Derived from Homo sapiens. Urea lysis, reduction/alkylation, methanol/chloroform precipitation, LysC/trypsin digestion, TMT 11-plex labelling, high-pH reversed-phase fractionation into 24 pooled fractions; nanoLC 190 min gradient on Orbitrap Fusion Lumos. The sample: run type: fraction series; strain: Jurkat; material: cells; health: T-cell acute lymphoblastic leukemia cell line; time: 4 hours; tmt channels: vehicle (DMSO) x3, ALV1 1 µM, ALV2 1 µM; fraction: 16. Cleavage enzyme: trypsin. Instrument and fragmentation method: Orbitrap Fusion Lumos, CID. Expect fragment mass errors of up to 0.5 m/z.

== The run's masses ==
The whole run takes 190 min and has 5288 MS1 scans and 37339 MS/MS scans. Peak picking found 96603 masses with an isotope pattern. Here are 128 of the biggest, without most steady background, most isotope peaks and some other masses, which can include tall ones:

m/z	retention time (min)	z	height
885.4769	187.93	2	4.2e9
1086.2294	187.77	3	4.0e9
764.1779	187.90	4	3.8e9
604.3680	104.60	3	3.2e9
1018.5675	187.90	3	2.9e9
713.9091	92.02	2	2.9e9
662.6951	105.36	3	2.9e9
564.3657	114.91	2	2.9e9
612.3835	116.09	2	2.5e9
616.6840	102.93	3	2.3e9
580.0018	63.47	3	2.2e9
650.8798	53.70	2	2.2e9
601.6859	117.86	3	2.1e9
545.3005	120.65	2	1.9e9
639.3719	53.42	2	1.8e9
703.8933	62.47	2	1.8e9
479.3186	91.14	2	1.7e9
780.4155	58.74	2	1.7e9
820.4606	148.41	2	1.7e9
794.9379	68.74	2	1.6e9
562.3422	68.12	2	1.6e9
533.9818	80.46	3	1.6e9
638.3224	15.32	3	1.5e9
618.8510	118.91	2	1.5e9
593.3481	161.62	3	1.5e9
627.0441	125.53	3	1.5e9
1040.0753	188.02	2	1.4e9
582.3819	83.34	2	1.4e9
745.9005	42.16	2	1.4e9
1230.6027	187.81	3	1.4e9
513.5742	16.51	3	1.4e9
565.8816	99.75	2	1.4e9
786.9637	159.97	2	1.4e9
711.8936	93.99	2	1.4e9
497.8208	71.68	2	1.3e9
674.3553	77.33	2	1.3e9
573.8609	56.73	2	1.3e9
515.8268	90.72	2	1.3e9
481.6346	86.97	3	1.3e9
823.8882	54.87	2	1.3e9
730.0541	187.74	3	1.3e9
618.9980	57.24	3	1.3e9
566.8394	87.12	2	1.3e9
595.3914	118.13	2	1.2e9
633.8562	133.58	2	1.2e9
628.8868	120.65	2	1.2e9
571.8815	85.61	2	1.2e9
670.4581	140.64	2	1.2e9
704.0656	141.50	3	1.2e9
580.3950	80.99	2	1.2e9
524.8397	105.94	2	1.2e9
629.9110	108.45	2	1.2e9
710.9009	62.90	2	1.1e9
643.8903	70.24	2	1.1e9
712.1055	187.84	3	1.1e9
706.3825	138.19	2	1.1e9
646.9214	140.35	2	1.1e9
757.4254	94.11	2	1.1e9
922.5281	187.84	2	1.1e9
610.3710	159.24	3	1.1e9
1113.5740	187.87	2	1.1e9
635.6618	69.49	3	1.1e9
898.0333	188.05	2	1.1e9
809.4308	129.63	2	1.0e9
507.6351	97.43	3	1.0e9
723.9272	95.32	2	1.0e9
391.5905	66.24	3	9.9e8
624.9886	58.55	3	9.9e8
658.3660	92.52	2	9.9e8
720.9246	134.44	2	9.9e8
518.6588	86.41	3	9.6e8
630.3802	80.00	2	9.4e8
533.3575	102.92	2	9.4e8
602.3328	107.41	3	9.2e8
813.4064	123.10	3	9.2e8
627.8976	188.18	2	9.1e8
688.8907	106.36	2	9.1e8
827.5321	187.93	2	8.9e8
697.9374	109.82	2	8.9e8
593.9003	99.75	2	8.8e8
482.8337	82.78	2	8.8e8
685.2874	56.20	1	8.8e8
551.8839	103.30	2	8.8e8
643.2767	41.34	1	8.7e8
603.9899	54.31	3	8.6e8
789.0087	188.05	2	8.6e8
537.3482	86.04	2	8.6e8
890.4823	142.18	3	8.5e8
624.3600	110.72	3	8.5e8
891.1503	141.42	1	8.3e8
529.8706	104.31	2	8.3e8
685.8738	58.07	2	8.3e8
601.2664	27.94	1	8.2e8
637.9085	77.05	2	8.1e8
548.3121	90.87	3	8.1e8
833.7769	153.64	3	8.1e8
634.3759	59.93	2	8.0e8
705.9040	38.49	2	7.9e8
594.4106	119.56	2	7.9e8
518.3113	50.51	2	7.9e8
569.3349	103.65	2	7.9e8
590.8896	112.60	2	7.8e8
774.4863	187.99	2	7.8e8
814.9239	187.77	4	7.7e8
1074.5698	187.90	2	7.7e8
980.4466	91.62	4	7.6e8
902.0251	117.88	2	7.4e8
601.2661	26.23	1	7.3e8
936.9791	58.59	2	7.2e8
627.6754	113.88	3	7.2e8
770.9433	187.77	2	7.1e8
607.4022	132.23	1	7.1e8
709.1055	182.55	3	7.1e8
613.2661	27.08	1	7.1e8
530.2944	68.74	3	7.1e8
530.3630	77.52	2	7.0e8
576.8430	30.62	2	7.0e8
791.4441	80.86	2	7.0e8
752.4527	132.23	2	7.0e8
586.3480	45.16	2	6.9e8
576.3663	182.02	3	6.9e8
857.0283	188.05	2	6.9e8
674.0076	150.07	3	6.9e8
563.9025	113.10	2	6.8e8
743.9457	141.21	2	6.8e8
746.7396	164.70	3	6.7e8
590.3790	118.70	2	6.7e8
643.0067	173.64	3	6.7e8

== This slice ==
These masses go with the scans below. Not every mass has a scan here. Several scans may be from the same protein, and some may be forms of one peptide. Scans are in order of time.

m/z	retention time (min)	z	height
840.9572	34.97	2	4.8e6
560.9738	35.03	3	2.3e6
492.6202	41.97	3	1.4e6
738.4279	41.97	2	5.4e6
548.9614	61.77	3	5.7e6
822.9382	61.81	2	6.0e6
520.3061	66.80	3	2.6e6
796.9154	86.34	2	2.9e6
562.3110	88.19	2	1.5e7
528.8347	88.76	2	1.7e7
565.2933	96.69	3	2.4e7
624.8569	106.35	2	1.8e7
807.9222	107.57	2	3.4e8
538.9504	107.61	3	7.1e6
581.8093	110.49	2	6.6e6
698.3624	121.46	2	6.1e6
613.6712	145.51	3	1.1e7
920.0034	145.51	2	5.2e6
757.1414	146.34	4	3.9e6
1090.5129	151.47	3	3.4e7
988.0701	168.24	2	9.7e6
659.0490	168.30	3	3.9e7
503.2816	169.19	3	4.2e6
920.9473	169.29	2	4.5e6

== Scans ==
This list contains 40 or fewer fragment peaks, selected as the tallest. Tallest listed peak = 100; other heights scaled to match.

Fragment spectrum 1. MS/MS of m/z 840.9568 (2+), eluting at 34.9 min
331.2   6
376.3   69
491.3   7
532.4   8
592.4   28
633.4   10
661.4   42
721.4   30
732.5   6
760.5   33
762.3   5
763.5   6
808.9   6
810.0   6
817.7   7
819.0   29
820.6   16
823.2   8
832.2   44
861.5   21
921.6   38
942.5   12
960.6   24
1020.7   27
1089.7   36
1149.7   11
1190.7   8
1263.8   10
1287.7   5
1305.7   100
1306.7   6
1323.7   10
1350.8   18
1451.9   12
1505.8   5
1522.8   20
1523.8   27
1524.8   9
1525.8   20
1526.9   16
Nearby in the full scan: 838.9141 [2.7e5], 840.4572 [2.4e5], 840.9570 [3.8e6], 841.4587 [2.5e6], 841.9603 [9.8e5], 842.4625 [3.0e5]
Proposed peptide: [TMT6plex]-TSNEVTVETDK[TMT6plex] [firm]
From: Protein FAM114A2 (FAM114A2, Q9NRY5)
Ion assignments:
331.2   6 "b1"
376.3   69 "y1"
491.3   7 "y2"
532.4   8 "b3"
592.4   28 "y3"
633.4   10 "a4"
661.4   42 "b4"
721.4   30 "y4"
732.5   6 "a5"
760.5   33 "b5"
762.3   5 "none"
763.5   6 "none"
808.9   6 "none"
810.0   6 "none"
817.7   7 "none"
819.0   29 "none"
820.6   16 "y5"
823.2   8 "none"
832.2   44 "precursor-18^2"
861.5   21 "b6"
921.6   38 "y6"
942.5   12 "b7-18"
960.6   24 "b7"
1020.7   27 "y7"
1089.7   36 "b8"
1149.7   11 "y8"
1190.7   8 "b9"
1263.8   10 "y9"
1287.7   5 "b10-18"
1305.7   100 "b10"
1306.7   6 "b10 13C"
1323.7   10 "none"
1350.8   18 "y10"
1451.9   12 "none"
1505.8   5 "none"
1522.8   20 "none"
1523.8   27 "none"
1524.8   9 "none"
1525.8   20 "none"
1526.9   16 "none"

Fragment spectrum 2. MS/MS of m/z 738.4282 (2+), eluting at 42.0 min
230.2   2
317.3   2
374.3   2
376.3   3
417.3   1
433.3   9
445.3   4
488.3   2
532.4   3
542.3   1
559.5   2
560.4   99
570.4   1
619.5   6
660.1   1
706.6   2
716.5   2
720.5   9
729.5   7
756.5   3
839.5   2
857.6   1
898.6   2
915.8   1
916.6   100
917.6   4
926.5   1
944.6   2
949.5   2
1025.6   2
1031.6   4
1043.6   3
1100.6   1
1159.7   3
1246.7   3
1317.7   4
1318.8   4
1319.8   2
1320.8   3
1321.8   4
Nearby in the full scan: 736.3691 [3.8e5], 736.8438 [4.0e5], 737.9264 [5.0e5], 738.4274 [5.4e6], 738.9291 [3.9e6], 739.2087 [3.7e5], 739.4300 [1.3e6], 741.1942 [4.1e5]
Proposed peptide: [TMT6plex]-SGADPVTSVGK[TMT6plex] [firm]
From: Transcription factor IIIB 90 kDa subunit (BRF1, Q92994)
Ion assignments:
230.2   2 "none"
317.3   2 "b1"
374.3   2 "b2"
376.3   3 "y1"
417.3   1 "a3"
433.3   9 "y2"
445.3   4 "b3"
488.3   2 "none"
532.4   3 "y3"
542.3   1 "b4-18"
559.5   2 "none"
560.4   99 "b4"
570.4   1 "none"
619.5   6 "y4"
660.1   1 "none"
706.6   2 "none"
716.5   2 "none"
720.5   9 "y5"
729.5   7 "precursor-18^2"
756.5   3 "b6"
839.5   2 "b7-18"
857.6   1 "b7"
898.6   2 "y7-18"
915.8   1 "none"
916.6   100 "y7"
917.6   4 "y7 13C"
926.5   1 "b8-18"
944.6   2 "b8"
949.5   2 "none"
1025.6   2 "b9-18"
1031.6   4 "y8"
1043.6   3 "b9"
1100.6   1 "b10"
1159.7   3 "y10"
1246.7   3 "none"
1317.7   4 "none"
1318.8   4 "none"
1319.8   2 "none"
1320.8   3 "none"
1321.8   4 "none"

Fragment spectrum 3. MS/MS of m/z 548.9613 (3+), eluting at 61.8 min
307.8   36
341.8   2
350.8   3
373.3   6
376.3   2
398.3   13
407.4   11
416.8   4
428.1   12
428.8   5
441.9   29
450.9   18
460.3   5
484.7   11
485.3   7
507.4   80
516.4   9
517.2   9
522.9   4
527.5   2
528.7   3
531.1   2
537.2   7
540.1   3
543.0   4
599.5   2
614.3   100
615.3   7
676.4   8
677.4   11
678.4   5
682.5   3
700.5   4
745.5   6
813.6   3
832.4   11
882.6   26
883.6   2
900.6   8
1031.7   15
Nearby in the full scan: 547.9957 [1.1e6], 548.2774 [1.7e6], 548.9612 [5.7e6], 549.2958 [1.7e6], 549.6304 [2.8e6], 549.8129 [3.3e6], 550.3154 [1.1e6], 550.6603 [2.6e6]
Proposed peptide: [TMT6plex]-QLQTLSMPGGGGNR [firm]
From: Tetratricopeptide repeat protein 7A (TTC7A, Q9ULT0)
Ion assignments:
307.8   36 "y7^2"
341.8   2 "none"
350.8   3 "none"
373.3   6 "y8^2"
376.3   2 "none"
398.3   13 "none"
407.4   11 "b5^2"
416.8   4 "y9^2"
428.1   12 "none"
428.8   5 "none"
441.9   29 "none"
450.9   18 "b6^2"
460.3   5 "y5"
484.7   11 "none"
485.3   7 "none"
507.4   80 "b7-18^2"
516.4   9 "b7^2"
517.2   9 "y6"
522.9   4 "none"
527.5   2 "none"
528.7   3 "none"
531.1   2 "none"
537.2   7 "none"
540.1   3 "none"
543.0   4 "none"
599.5   2 "b3"
614.3   100 "y7"
615.3   7 "y7 13C"
676.4   8 "none"
677.4   11 "none"
678.4   5 "none"
682.5   3 "b4-18"
700.5   4 "b4"
745.5   6 "y8"
813.6   3 "b5"
832.4   11 "y9"
882.6   26 "b6-18"
883.6   2 "none"
900.6   8 "b6"
1031.7   15 "b7"

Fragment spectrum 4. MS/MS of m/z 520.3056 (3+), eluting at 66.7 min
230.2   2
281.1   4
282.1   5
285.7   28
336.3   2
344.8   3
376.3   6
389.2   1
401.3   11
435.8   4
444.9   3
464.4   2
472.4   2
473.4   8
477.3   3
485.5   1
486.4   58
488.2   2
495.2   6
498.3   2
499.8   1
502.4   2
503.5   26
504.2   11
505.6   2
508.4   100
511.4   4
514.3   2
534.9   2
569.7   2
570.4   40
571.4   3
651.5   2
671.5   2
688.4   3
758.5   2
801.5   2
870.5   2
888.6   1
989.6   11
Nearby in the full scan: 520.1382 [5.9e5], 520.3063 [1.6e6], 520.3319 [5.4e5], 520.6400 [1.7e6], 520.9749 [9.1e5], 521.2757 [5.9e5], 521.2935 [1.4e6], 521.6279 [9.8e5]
Proposed peptide: [TMT6plex]-GQC[Carbamidomethyl]ILSTPPK[TMT6plex] [firm]
From: RAB6A-GEF complex partner protein 2 (RGP1, Q92546)
Ion assignments:
230.2   2 "none"
281.1   4 "none"
282.1   5 "none"
285.7   28 "y3^2"
336.3   2 "y4^2"
344.8   3 "none"
376.3   6 "y1"
389.2   1 "none"
401.3   11 "b5^2"
435.8   4 "b6-18^2"
444.9   3 "b6^2"
464.4   2 "none"
472.4   2 "none"
473.4   8 "y2"
477.3   3 "none"
485.5   1 "none"
486.4   58 "b7-18^2"
488.2   2 "none"
495.2   6 "b7^2"
498.3   2 "none"
499.8   1 "none"
502.4   2 "none"
503.5   26 "none"
504.2   11 "none"
505.6   2 "none"
508.4   100 "none"
511.4   4 "none"
514.3   2 "none"
534.9   2 "b8-18^2"
569.7   2 "none"
570.4   40 "y3"
571.4   3 "y3 13C"
651.5   2 "none"
671.5   2 "none"
688.4   3 "b4"
758.5   2 "y5"
801.5   2 "b5"
870.5   2 "none"
888.6   1 "b6"
989.6   11 "b7"

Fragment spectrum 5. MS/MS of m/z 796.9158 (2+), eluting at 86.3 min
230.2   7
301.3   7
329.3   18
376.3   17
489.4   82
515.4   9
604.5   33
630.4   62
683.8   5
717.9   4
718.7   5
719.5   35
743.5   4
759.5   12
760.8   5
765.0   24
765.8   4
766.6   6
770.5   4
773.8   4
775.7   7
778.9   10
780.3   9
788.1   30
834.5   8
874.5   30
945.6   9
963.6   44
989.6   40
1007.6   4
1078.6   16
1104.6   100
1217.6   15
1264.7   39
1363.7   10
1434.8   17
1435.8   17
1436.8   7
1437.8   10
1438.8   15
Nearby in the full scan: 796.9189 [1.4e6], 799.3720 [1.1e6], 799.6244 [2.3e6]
Proposed peptide: [TMT6plex]-VWDEDDDIK[TMT6plex] [firm]
From: Protein unc-13 homolog A (UNC13A, Q9UPW8) (or a close relative)
Ion assignments:
230.2   7 "none"
301.3   7 "a1"
329.3   18 "b1"
376.3   17 "y1"
489.4   82 "y2"
515.4   9 "b2"
604.5   33 "y3"
630.4   62 "b3"
683.8   5 "none"
717.9   4 "none"
718.7   5 "none"
719.5   35 "y4"
743.5   4 "none"
759.5   12 "b4"
760.8   5 "none"
765.0   24 "none"
765.8   4 "none"
766.6   6 "none"
770.5   4 "none"
773.8   4 "none"
775.7   7 "none"
778.9   10 "none"
780.3   9 "none"
788.1   30 "precursor-18^2"
834.5   8 "y5"
874.5   30 "b5"
945.6   9 "y6-18"
963.6   44 "y6"
989.6   40 "b6"
1007.6   4 "none"
1078.6   16 "y7"
1104.6   100 "b7"
1217.6   15 "b8"
1264.7   39 "y8"
1363.7   10 "none"
1434.8   17 "none"
1435.8   17 "none"
1436.8   7 "none"
1437.8   10 "none"
1438.8   15 "none"

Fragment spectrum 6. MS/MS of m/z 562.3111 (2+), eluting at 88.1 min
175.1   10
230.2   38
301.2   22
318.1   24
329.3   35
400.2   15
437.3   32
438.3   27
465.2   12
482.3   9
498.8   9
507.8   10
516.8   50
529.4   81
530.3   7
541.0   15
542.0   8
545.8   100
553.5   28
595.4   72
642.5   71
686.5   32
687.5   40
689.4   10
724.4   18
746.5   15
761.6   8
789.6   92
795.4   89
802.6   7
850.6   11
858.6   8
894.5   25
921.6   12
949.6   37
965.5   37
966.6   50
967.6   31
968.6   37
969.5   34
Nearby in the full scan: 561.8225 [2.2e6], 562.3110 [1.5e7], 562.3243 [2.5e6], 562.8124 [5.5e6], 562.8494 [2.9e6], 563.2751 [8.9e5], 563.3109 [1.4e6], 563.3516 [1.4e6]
Proposed peptide: [TMT6plex]-VAELFC[Carbamidomethyl]R [firm]
From: Tripartite motif-containing protein 14 (TRIM14, Q14142)
Ion assignments:
175.1   10 "y1"
230.2   38 "none"
301.2   22 "a1"
318.1   24 "y2-17"
329.3   35 "b1"
400.2   15 "b2"
437.3   32 "none"
438.3   27 "none"
465.2   12 "y3-17"
482.3   9 "y3"
498.8   9 "none"
507.8   10 "none"
516.8   50 "none"
529.4   81 "b3"
530.3   7 "b3 13C"
541.0   15 "none"
542.0   8 "none"
545.8   100 "none"
553.5   28 "precursor-18^2"
595.4   72 "y4"
642.5   71 "b4"
686.5   32 "none"
687.5   40 "none"
689.4   10 "none"
724.4   18 "y5"
746.5   15 "none"
761.6   8 "a5"
789.6   92 "b5"
795.4   89 "y6"
802.6   7 "none"
850.6   11 "none"
858.6   8 "none"
894.5   25 "none"
921.6   12 "a6"
949.6   37 "b6"
965.5   37 "none"
966.6   50 "none"
967.6   31 "none"
968.6   37 "none"
969.5   34 "none"

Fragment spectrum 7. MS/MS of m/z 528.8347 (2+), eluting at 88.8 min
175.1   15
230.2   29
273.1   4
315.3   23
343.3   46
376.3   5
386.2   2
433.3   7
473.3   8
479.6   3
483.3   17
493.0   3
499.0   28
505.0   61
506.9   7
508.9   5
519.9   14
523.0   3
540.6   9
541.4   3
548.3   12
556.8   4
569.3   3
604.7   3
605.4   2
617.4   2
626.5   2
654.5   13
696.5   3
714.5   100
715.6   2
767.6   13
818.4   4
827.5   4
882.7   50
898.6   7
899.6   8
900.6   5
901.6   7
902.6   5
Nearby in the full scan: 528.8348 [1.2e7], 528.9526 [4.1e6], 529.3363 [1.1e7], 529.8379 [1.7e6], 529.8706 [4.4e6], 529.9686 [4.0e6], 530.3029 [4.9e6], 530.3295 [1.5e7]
Proposed peptide: [TMT6plex]-IPTLIDR [firm]
From: KAT8 regulatory NSL complex subunit 3 (KANSL3, Q9P2N6)
Ion assignments:
175.1   15 "y1"
230.2   29 "none"
273.1   4 "y2-17"
315.3   23 "a1"
343.3   46 "b1"
376.3   5 "none"
386.2   2 "y3-17"
433.3   7 "none"
473.3   8 "none"
479.6   3 "none"
483.3   17 "none"
493.0   3 "none"
499.0   28 "none"
505.0   61 "none"
506.9   7 "none"
508.9   5 "none"
519.9   14 "precursor-18^2"
523.0   3 "none"
540.6   9 "none"
541.4   3 "b3"
548.3   12 "none"
556.8   4 "none"
569.3   3 "none"
604.7   3 "none"
605.4   2 "none"
617.4   2 "y5"
626.5   2 "a4"
654.5   13 "b4"
696.5   3 "y6-18"
714.5   100 "y6"
715.6   2 "y6 13C"
767.6   13 "b5"
818.4   4 "none"
827.5   4 "none"
882.7   50 "b6"
898.6   7 "none"
899.6   8 "none"
900.6   5 "none"
901.6   7 "none"
902.6   5 "none"

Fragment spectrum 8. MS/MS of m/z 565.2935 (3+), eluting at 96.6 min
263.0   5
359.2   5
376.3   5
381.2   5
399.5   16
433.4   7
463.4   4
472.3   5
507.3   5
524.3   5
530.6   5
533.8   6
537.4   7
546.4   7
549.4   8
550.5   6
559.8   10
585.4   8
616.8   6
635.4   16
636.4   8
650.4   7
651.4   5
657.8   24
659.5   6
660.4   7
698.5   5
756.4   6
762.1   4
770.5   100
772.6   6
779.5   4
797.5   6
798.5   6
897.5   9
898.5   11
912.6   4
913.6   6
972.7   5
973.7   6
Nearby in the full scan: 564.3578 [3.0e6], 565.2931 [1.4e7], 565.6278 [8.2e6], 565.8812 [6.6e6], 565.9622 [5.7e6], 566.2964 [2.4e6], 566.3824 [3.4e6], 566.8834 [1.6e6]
Proposed peptide: [TMT6plex]-NYQFDFLRPQH [firm]
From: Splicing factor 3A subunit 1 (SF3A1, Q15459)
Ion assignments:
263.0   5 "none"
359.2   5 "none"
376.3   5 "none"
381.2   5 "y3"
399.5   16 "y6^2"
433.4   7 "none"
463.4   4 "none"
472.3   5 "none"
507.3   5 "b2"
524.3   5 "none"
530.6   5 "y8^2"
533.8   6 "none"
537.4   7 "y4"
546.4   7 "none"
549.4   8 "none"
550.5   6 "none"
559.8   10 "none"
585.4   8 "none"
616.8   6 "none"
635.4   16 "b3"
636.4   8 "b3 13C"
650.4   7 "y5"
651.4   5 "none"
657.8   24 "b8^2"
659.5   6 "none"
660.4   7 "none"
698.5   5 "none"
756.4   6 "none"
762.1   4 "none"
770.5   100 "none"
772.6   6 "none"
779.5   4 "none"
797.5   6 "y6"
798.5   6 "none"
897.5   9 "b5"
898.5   11 "none"
912.6   4 "y7"
913.6   6 "none"
972.7   5 "none"
973.7   6 "none"

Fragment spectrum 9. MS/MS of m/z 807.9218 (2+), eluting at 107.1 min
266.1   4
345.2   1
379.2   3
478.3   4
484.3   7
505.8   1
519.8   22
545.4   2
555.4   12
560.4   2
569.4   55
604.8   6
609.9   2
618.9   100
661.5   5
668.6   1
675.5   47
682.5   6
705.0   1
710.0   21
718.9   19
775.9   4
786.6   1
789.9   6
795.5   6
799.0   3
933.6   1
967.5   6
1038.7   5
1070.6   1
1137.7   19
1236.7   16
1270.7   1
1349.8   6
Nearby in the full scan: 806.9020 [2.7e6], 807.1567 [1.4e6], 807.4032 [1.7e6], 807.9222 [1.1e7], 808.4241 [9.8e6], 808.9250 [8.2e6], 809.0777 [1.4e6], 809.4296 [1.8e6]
Proposed peptide: [TMT6plex]-DLSHIGDAVVISC[Carbamidomethyl] [firm]
From: Proliferating cell nuclear antigen (PCNA, P12004)
Ion assignments:
266.1   4 "y2"
345.2   1 "b1"
379.2   3 "y3"
478.3   4 "y4"
484.3   7 "b7^2"
505.8   1 "none"
519.8   22 "b8^2"
545.4   2 "b3"
555.4   12 "none"
560.4   2 "none"
569.4   55 "b9^2"
604.8   6 "none"
609.9   2 "b10-18^2"
618.9   100 "b10^2"
661.5   5 "none"
668.6   1 "none"
675.5   47 "b11^2"
682.5   6 "b4"
705.0   1 "none"
710.0   21 "b12-18^2"
718.9   19 "b12^2"
775.9   4 "none"
786.6   1 "none"
789.9   6 "none"
795.5   6 "b5"
799.0   3 "precursor-18^2"
933.6   1 "y9"
967.5   6 "b7"
1038.7   5 "b8"
1070.6   1 "y10"
1137.7   19 "b9"
1236.7   16 "b10"
1270.7   1 "y12"
1349.8   6 "b11"

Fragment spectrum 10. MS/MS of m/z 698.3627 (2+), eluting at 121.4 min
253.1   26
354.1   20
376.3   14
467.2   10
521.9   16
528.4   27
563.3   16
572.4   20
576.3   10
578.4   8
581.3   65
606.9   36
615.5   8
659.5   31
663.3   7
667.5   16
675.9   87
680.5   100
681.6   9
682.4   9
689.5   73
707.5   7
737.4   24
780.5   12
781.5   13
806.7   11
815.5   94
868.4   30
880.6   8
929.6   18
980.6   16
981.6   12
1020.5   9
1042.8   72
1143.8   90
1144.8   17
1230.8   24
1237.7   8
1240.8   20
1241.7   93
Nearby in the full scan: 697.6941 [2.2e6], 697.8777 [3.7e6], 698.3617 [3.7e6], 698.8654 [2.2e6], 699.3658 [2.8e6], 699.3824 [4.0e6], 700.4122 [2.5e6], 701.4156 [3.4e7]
Proposed peptide: [TMT6plex]-NLAMGVNLTSM[Oxidation] [firm]
From: Proliferating cell nuclear antigen (PCNA, P12004)
Ion assignments:
253.1   26 "y2"
354.1   20 "y3"
376.3   14 "none"
467.2   10 "y4"
521.9   16 "none"
528.4   27 "b3"
563.3   16 "y5-18"
572.4   20 "none"
576.3   10 "none"
578.4   8 "none"
581.3   65 "y5"
606.9   36 "none"
615.5   8 "none"
659.5   31 "b4"
663.3   7 "y6-17"
667.5   16 "none"
675.9   87 "none"
680.5   100 "y6"
681.6   9 "y6 13C"
682.4   9 "none"
689.5   73 "precursor-18^2"
707.5   7 "none"
737.4   24 "y7"
780.5   12 "none"
781.5   13 "none"
806.7   11 "none"
815.5   94 "b6"
868.4   30 "y8"
880.6   8 "none"
929.6   18 "b7"
980.6   16 "none"
981.6   12 "none"
1020.5   9 "none"
1042.8   72 "b8"
1143.8   90 "b9"
1144.8   17 "b9 13C"
1230.8   24 "b10"
1237.7   8 "none"
1240.8   20 "none"
1241.7   93 "none"

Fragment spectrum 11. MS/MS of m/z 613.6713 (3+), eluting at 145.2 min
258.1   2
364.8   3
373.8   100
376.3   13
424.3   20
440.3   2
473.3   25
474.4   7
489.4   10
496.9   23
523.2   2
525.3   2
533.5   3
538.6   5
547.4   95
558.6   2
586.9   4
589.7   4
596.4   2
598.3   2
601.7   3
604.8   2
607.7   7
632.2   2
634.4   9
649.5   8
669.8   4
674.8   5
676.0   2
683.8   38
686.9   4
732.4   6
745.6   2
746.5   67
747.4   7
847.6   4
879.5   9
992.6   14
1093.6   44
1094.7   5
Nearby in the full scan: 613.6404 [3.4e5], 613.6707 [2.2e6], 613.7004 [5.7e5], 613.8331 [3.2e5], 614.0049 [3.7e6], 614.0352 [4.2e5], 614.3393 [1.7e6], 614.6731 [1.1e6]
Proposed peptide: [TMT6plex]-LDYEEITPC[Carbamidomethyl]LK[TMT6plex] [firm]
From: TBC1 domain family member 1 (TBC1D1, Q86TI0)
Ion assignments:
258.1   2 "none"
364.8   3 "none"
373.8   100 "y4^2"
376.3   13 "y1"
424.3   20 "y5^2"
440.3   2 "none"
473.3   25 "none"
474.4   7 "none"
489.4   10 "y2"
496.9   23 "b6^2"
523.2   2 "none"
525.3   2 "none"
533.5   3 "none"
538.6   5 "none"
547.4   95 "b7^2"
558.6   2 "none"
586.9   4 "b8-18^2"
589.7   4 "none"
596.4   2 "none"
598.3   2 "none"
601.7   3 "none"
604.8   2 "none"
607.7   7 "precursor-18^3"
632.2   2 "none"
634.4   9 "none"
649.5   8 "y3"
669.8   4 "none"
674.8   5 "none"
676.0   2 "none"
683.8   38 "none"
686.9   4 "none"
732.4   6 "none"
745.6   2 "none"
746.5   67 "y4"
747.4   7 "y4 13C"
847.6   4 "y5"
879.5   9 "b5"
992.6   14 "b6"
1093.6   44 "b7"
1094.7   5 "b7 13C"

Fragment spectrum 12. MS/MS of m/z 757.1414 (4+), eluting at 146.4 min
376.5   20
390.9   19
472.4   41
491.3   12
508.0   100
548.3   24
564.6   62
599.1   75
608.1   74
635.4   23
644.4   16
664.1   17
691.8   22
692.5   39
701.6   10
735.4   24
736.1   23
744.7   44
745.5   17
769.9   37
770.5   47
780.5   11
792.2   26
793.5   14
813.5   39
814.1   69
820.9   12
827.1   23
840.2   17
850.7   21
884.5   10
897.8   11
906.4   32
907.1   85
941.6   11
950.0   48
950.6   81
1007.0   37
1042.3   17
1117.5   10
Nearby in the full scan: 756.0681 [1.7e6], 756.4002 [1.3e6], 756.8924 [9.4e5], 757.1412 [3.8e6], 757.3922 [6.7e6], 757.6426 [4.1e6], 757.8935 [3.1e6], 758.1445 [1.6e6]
Proposed peptide: [TMT6plex]-AHDGGIYAISWSPDST[Dehydrated]HLLSASGDK[TMT6plex] [tentative]; [TMT6plex]-AHDGGIYAISWSPDS[Dehydrated]THLLSASGDK[TMT6plex] [tentative]; [TMT6plex]-AHDGGIYAISWSPD[Dehydrated]STHLLSASGDK[TMT6plex] [speculative]
From: WD repeat-containing protein 1 (WDR1, O75083)
Ion assignments (top candidate):
376.5   20 "y1"
390.9   19 "b6^2"
472.4   41 "b7^2"
491.3   12 "y2"
508.0   100 "b8^2"
548.3   24 "y3"
564.6   62 "b9^2"
599.1   75 "none"
608.1   74 "b10^2"
635.4   23 "y4"
644.4   16 "none"
664.1   17 "none"
691.8   22 "none"
692.5   39 "none"
701.6   10 "none"
735.4   24 "b12-18^2"
736.1   23 "none"
744.7   44 "b12^2"
745.5   17 "none"
769.9   37 "y13^2"
770.5   47 "none"
780.5   11 "b6"
792.2   26 "none"
793.5   14 "y6"
813.5   39 "y14^2"
814.1   69 "none"
820.9   12 "none"
827.1   23 "b22^3"
840.2   17 "none"
850.7   21 "b14^2"
884.5   10 "none"
897.8   11 "none"
906.4   32 "y7 or y15^2"
907.1   85 "none"
941.6   11 "none"
950.0   48 "y16^2"
950.6   81 "none"
1007.0   37 "y17^2"
1042.3   17 "y18^2"
1117.5   10 "b19^2"

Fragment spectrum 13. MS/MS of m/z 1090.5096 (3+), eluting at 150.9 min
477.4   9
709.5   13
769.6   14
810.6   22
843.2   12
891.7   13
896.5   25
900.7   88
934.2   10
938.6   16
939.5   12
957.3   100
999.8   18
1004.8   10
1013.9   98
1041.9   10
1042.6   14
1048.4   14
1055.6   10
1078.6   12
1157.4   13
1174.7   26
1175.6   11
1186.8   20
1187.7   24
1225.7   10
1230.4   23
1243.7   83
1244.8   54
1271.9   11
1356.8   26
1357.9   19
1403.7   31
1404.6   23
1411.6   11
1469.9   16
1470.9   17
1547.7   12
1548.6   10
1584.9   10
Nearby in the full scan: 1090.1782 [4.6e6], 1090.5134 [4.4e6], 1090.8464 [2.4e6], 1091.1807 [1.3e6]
Proposed peptide: [TMT6plex]-VEC[Carbamidomethyl]YDYDN[Deamidated]DGSHDLIGTFQTTMTK[TMT6plex] [fair]
From: Copine-3 (CPNE3, O75131), if the peptide is right
Ion assignments:
477.4   9 "y2"
709.5   13 "y4"
769.6   14 "none"
810.6   22 "y5"
843.2   12 "none"
891.7   13 "none"
896.5   25 "b5"
900.7   88 "b13^2"
934.2   10 "none"
938.6   16 "y6"
939.5   12 "y6 13C"
957.3   100 "b14^2"
999.8   18 "none"
1004.8   10 "none"
1013.9   98 "b15^2"
1041.9   10 "none"
1042.6   14 "b16^2"
1048.4   14 "y17^2"
1055.6   10 "none"
1078.6   12 "none"
1157.4   13 "none"
1174.7   26 "b7"
1175.6   11 "b7 13C"
1186.8   20 "y8"
1187.7   24 "y19^2"
1225.7   10 "y9-18"
1230.4   23 "none"
1243.7   83 "y9"
1244.8   54 "y9 13C"
1271.9   11 "none"
1356.8   26 "y10"
1357.9   19 "y10 13C"
1403.7   31 "none"
1404.6   23 "none"
1411.6   11 "none"
1469.9   16 "y11"
1470.9   17 "none"
1547.7   12 "none"
1548.6   10 "none"
1584.9   10 "y12"

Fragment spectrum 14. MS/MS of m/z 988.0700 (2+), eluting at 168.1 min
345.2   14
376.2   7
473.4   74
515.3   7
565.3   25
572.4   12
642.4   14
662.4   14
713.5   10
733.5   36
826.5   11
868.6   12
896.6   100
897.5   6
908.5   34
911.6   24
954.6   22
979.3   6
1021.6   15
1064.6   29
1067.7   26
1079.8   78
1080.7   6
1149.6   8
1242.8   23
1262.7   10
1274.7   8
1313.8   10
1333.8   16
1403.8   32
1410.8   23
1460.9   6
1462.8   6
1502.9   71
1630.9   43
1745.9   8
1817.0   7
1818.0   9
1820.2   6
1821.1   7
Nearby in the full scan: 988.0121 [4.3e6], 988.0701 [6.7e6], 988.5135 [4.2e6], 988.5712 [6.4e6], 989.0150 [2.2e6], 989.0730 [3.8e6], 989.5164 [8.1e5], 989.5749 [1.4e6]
Proposed peptide: [TMT6plex]-PSTFAYPAPLEVPK[TMT6plex] [firm]
From: 26S proteasome non-ATPase regulatory subunit 1 (PSMD1, Q99460)
Ion assignments:
345.2   14 "none"
376.2   7 "y1"
473.4   74 "y2"
515.3   7 "b3"
565.3   25 "none"
572.4   12 "y3"
642.4   14 "none"
662.4   14 "b4"
713.5   10 "none"
733.5   36 "b5"
826.5   11 "none"
868.6   12 "a6"
896.6   100 "b6"
897.5   6 "b6 13C"
908.5   34 "none"
911.6   24 "y6"
954.6   22 "none"
979.3   6 "precursor-18^2"
1021.6   15 "none"
1064.6   29 "b8"
1067.7   26 "none"
1079.8   78 "y8"
1080.7   6 "y8 13C"
1149.6   8 "none"
1242.8   23 "y9"
1262.7   10 "none"
1274.7   8 "b10"
1313.8   10 "y10"
1333.8   16 "none"
1403.8   32 "b11"
1410.8   23 "none"
1460.9   6 "y11"
1462.8   6 "none"
1502.9   71 "b12"
1630.9   43 "none"
1745.9   8 "none"
1817.0   7 "none"
1818.0   9 "none"
1820.2   6 "none"
1821.1   7 "none"

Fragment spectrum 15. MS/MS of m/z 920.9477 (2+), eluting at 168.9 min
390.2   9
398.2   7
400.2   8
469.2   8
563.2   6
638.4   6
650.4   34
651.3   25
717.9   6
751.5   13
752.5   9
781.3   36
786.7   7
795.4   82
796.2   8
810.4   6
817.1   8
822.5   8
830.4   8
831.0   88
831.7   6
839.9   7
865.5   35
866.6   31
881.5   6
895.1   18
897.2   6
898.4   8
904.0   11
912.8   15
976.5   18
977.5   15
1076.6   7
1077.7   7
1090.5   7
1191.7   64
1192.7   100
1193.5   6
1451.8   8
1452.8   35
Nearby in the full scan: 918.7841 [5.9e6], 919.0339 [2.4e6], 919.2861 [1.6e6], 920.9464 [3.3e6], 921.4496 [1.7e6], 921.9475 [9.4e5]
Proposed peptide: [TMT6plex]-FNFLNPNDPYHAY [firm]
From: Splicing factor 3A subunit 1 (SF3A1, Q15459)
Ion assignments:
390.2   9 "y3"
398.2   7 "none"
400.2   8 "none"
469.2   8 "none"
563.2   6 "none"
638.4   6 "b3"
650.4   34 "y5"
651.3   25 "none"
717.9   6 "none"
751.5   13 "b4"
752.5   9 "none"
781.3   36 "none"
786.7   7 "none"
795.4   82 "none"
796.2   8 "none"
810.4   6 "none"
817.1   8 "none"
822.5   8 "none"
830.4   8 "b12^2"
831.0   88 "none"
831.7   6 "none"
839.9   7 "none"
865.5   35 "b5"
866.6   31 "none"
881.5   6 "none"
895.1   18 "none"
897.2   6 "none"
898.4   8 "none"
904.0   11 "none"
912.8   15 "precursor-17^2"
976.5   18 "y8"
977.5   15 "none"
1076.6   7 "b7"
1077.7   7 "none"
1090.5   7 "y9"
1191.7   64 "b8"
1192.7   100 "none"
1193.5   6 "none"
1451.8   8 "b10"
1452.8   35 "none"

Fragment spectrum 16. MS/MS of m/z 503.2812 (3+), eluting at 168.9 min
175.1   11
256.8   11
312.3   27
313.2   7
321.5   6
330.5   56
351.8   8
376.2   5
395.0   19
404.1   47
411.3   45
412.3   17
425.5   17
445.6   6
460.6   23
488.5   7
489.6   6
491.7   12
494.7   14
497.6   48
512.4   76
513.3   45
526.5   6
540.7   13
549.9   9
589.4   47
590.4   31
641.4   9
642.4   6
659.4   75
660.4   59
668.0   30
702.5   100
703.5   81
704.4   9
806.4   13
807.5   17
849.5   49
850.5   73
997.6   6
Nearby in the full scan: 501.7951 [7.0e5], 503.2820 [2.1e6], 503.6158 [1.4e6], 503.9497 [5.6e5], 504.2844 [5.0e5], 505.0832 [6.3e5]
Proposed peptide: [TMT6plex]-VMELFFTVHR [firm]
From: Exportin-4 (XPO4, Q9C0E2)
Ion assignments:
175.1   11 "y1"
256.8   11 "y4^2"
312.3   27 "y2"
313.2   7 "none"
321.5   6 "y5-18^2"
330.5   56 "y5^2"
351.8   8 "b4^2"
376.2   5 "none"
395.0   19 "y6-18^2"
404.1   47 "y6^2"
411.3   45 "y3"
412.3   17 "y3 13C"
425.5   17 "b5^2"
445.6   6 "none"
460.6   23 "y7^2"
488.5   7 "none"
489.6   6 "none"
491.7   12 "none"
494.7   14 "none"
497.6   48 "precursor-18^3"
512.4   76 "y4"
513.3   45 "none"
526.5   6 "none"
540.7   13 "none"
549.9   9 "none"
589.4   47 "b3"
590.4   31 "none"
641.4   9 "y5-18"
642.4   6 "none"
659.4   75 "y5"
660.4   59 "none"
668.0   30 "none"
702.5   100 "b4"
703.5   81 "none"
704.4   9 "none"
806.4   13 "y6"
807.5   17 "none"
849.5   49 "b5"
850.5   73 "none"
997.6   6 "none"

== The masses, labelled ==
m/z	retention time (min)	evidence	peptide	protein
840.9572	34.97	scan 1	[TMT6plex]-TSNEVTVETDK[TMT6plex]	FAM114A2
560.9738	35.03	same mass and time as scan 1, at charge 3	[TMT6plex]-TSNEVTVETDK[TMT6plex]	FAM114A2
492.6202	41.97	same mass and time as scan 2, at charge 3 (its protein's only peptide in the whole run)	[TMT6plex]-SGADPVTSVGK[TMT6plex]	BRF1 (rests on one peptide)
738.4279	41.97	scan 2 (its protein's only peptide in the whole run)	[TMT6plex]-SGADPVTSVGK[TMT6plex]	BRF1 (rests on one peptide)
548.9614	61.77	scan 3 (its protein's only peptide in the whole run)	[TMT6plex]-QLQTLSMPGGGGNR	TTC7A (rests on one peptide)
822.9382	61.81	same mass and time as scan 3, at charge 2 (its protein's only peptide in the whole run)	[TMT6plex]-QLQTLSMPGGGGNR	TTC7A (rests on one peptide)
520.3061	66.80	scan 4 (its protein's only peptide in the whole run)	[TMT6plex]-GQC[Carbamidomethyl]ILSTPPK[TMT6plex]	RGP1 (rests on one peptide)
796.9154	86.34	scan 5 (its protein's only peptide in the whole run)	[TMT6plex]-VWDEDDDIK[TMT6plex]	UNC13A (or a close relative) (rests on one peptide)
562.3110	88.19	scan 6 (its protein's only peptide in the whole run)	[TMT6plex]-VAELFC[Carbamidomethyl]R	TRIM14 (rests on one peptide)
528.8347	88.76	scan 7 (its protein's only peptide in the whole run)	[TMT6plex]-IPTLIDR	KANSL3 (rests on one peptide)
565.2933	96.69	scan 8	[TMT6plex]-NYQFDFLRPQH	SF3A1
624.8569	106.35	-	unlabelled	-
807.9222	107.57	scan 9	[TMT6plex]-DLSHIGDAVVISC[Carbamidomethyl]	PCNA
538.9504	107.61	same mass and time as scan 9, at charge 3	[TMT6plex]-DLSHIGDAVVISC[Carbamidomethyl]	PCNA
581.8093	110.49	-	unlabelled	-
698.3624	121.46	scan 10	[TMT6plex]-NLAMGVNLTSM[Oxidation]	PCNA
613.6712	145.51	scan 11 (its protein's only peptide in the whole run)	[TMT6plex]-LDYEEITPC[Carbamidomethyl]LK[TMT6plex]	TBC1D1 (rests on one peptide)
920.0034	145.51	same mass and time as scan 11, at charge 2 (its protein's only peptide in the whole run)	[TMT6plex]-LDYEEITPC[Carbamidomethyl]LK[TMT6plex]	TBC1D1 (rests on one peptide)
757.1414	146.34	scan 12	[TMT6plex]-AHDGGIYAISWSPDST[Dehydrated]HLLSASGDK[TMT6plex] (site uncertain)	WDR1
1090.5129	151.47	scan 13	[TMT6plex]-VEC[Carbamidomethyl]YDYDN[Deamidated]DGSHDLIGTFQTTMTK[TMT6plex] (uncertain)	CPNE3, if the peptide is right
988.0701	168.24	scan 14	[TMT6plex]-PSTFAYPAPLEVPK[TMT6plex]	PSMD1
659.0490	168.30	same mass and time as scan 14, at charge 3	[TMT6plex]-PSTFAYPAPLEVPK[TMT6plex]	PSMD1
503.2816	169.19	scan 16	[TMT6plex]-VMELFFTVHR	XPO4
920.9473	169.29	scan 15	[TMT6plex]-FNFLNPNDPYHAY	SF3A1

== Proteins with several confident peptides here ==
- Scans 8 and 15: 2 peptides of Splicing factor 3A subunit 1 (SF3A1, Q15459). These scans cover residues 81-93 and 192-202 of its 793 residues.
- Scans 9 and 10: 2 peptides of Proliferating cell nuclear antigen (PCNA, P12004). These scans cover residues 65-75 and 150-162 of its 261 residues.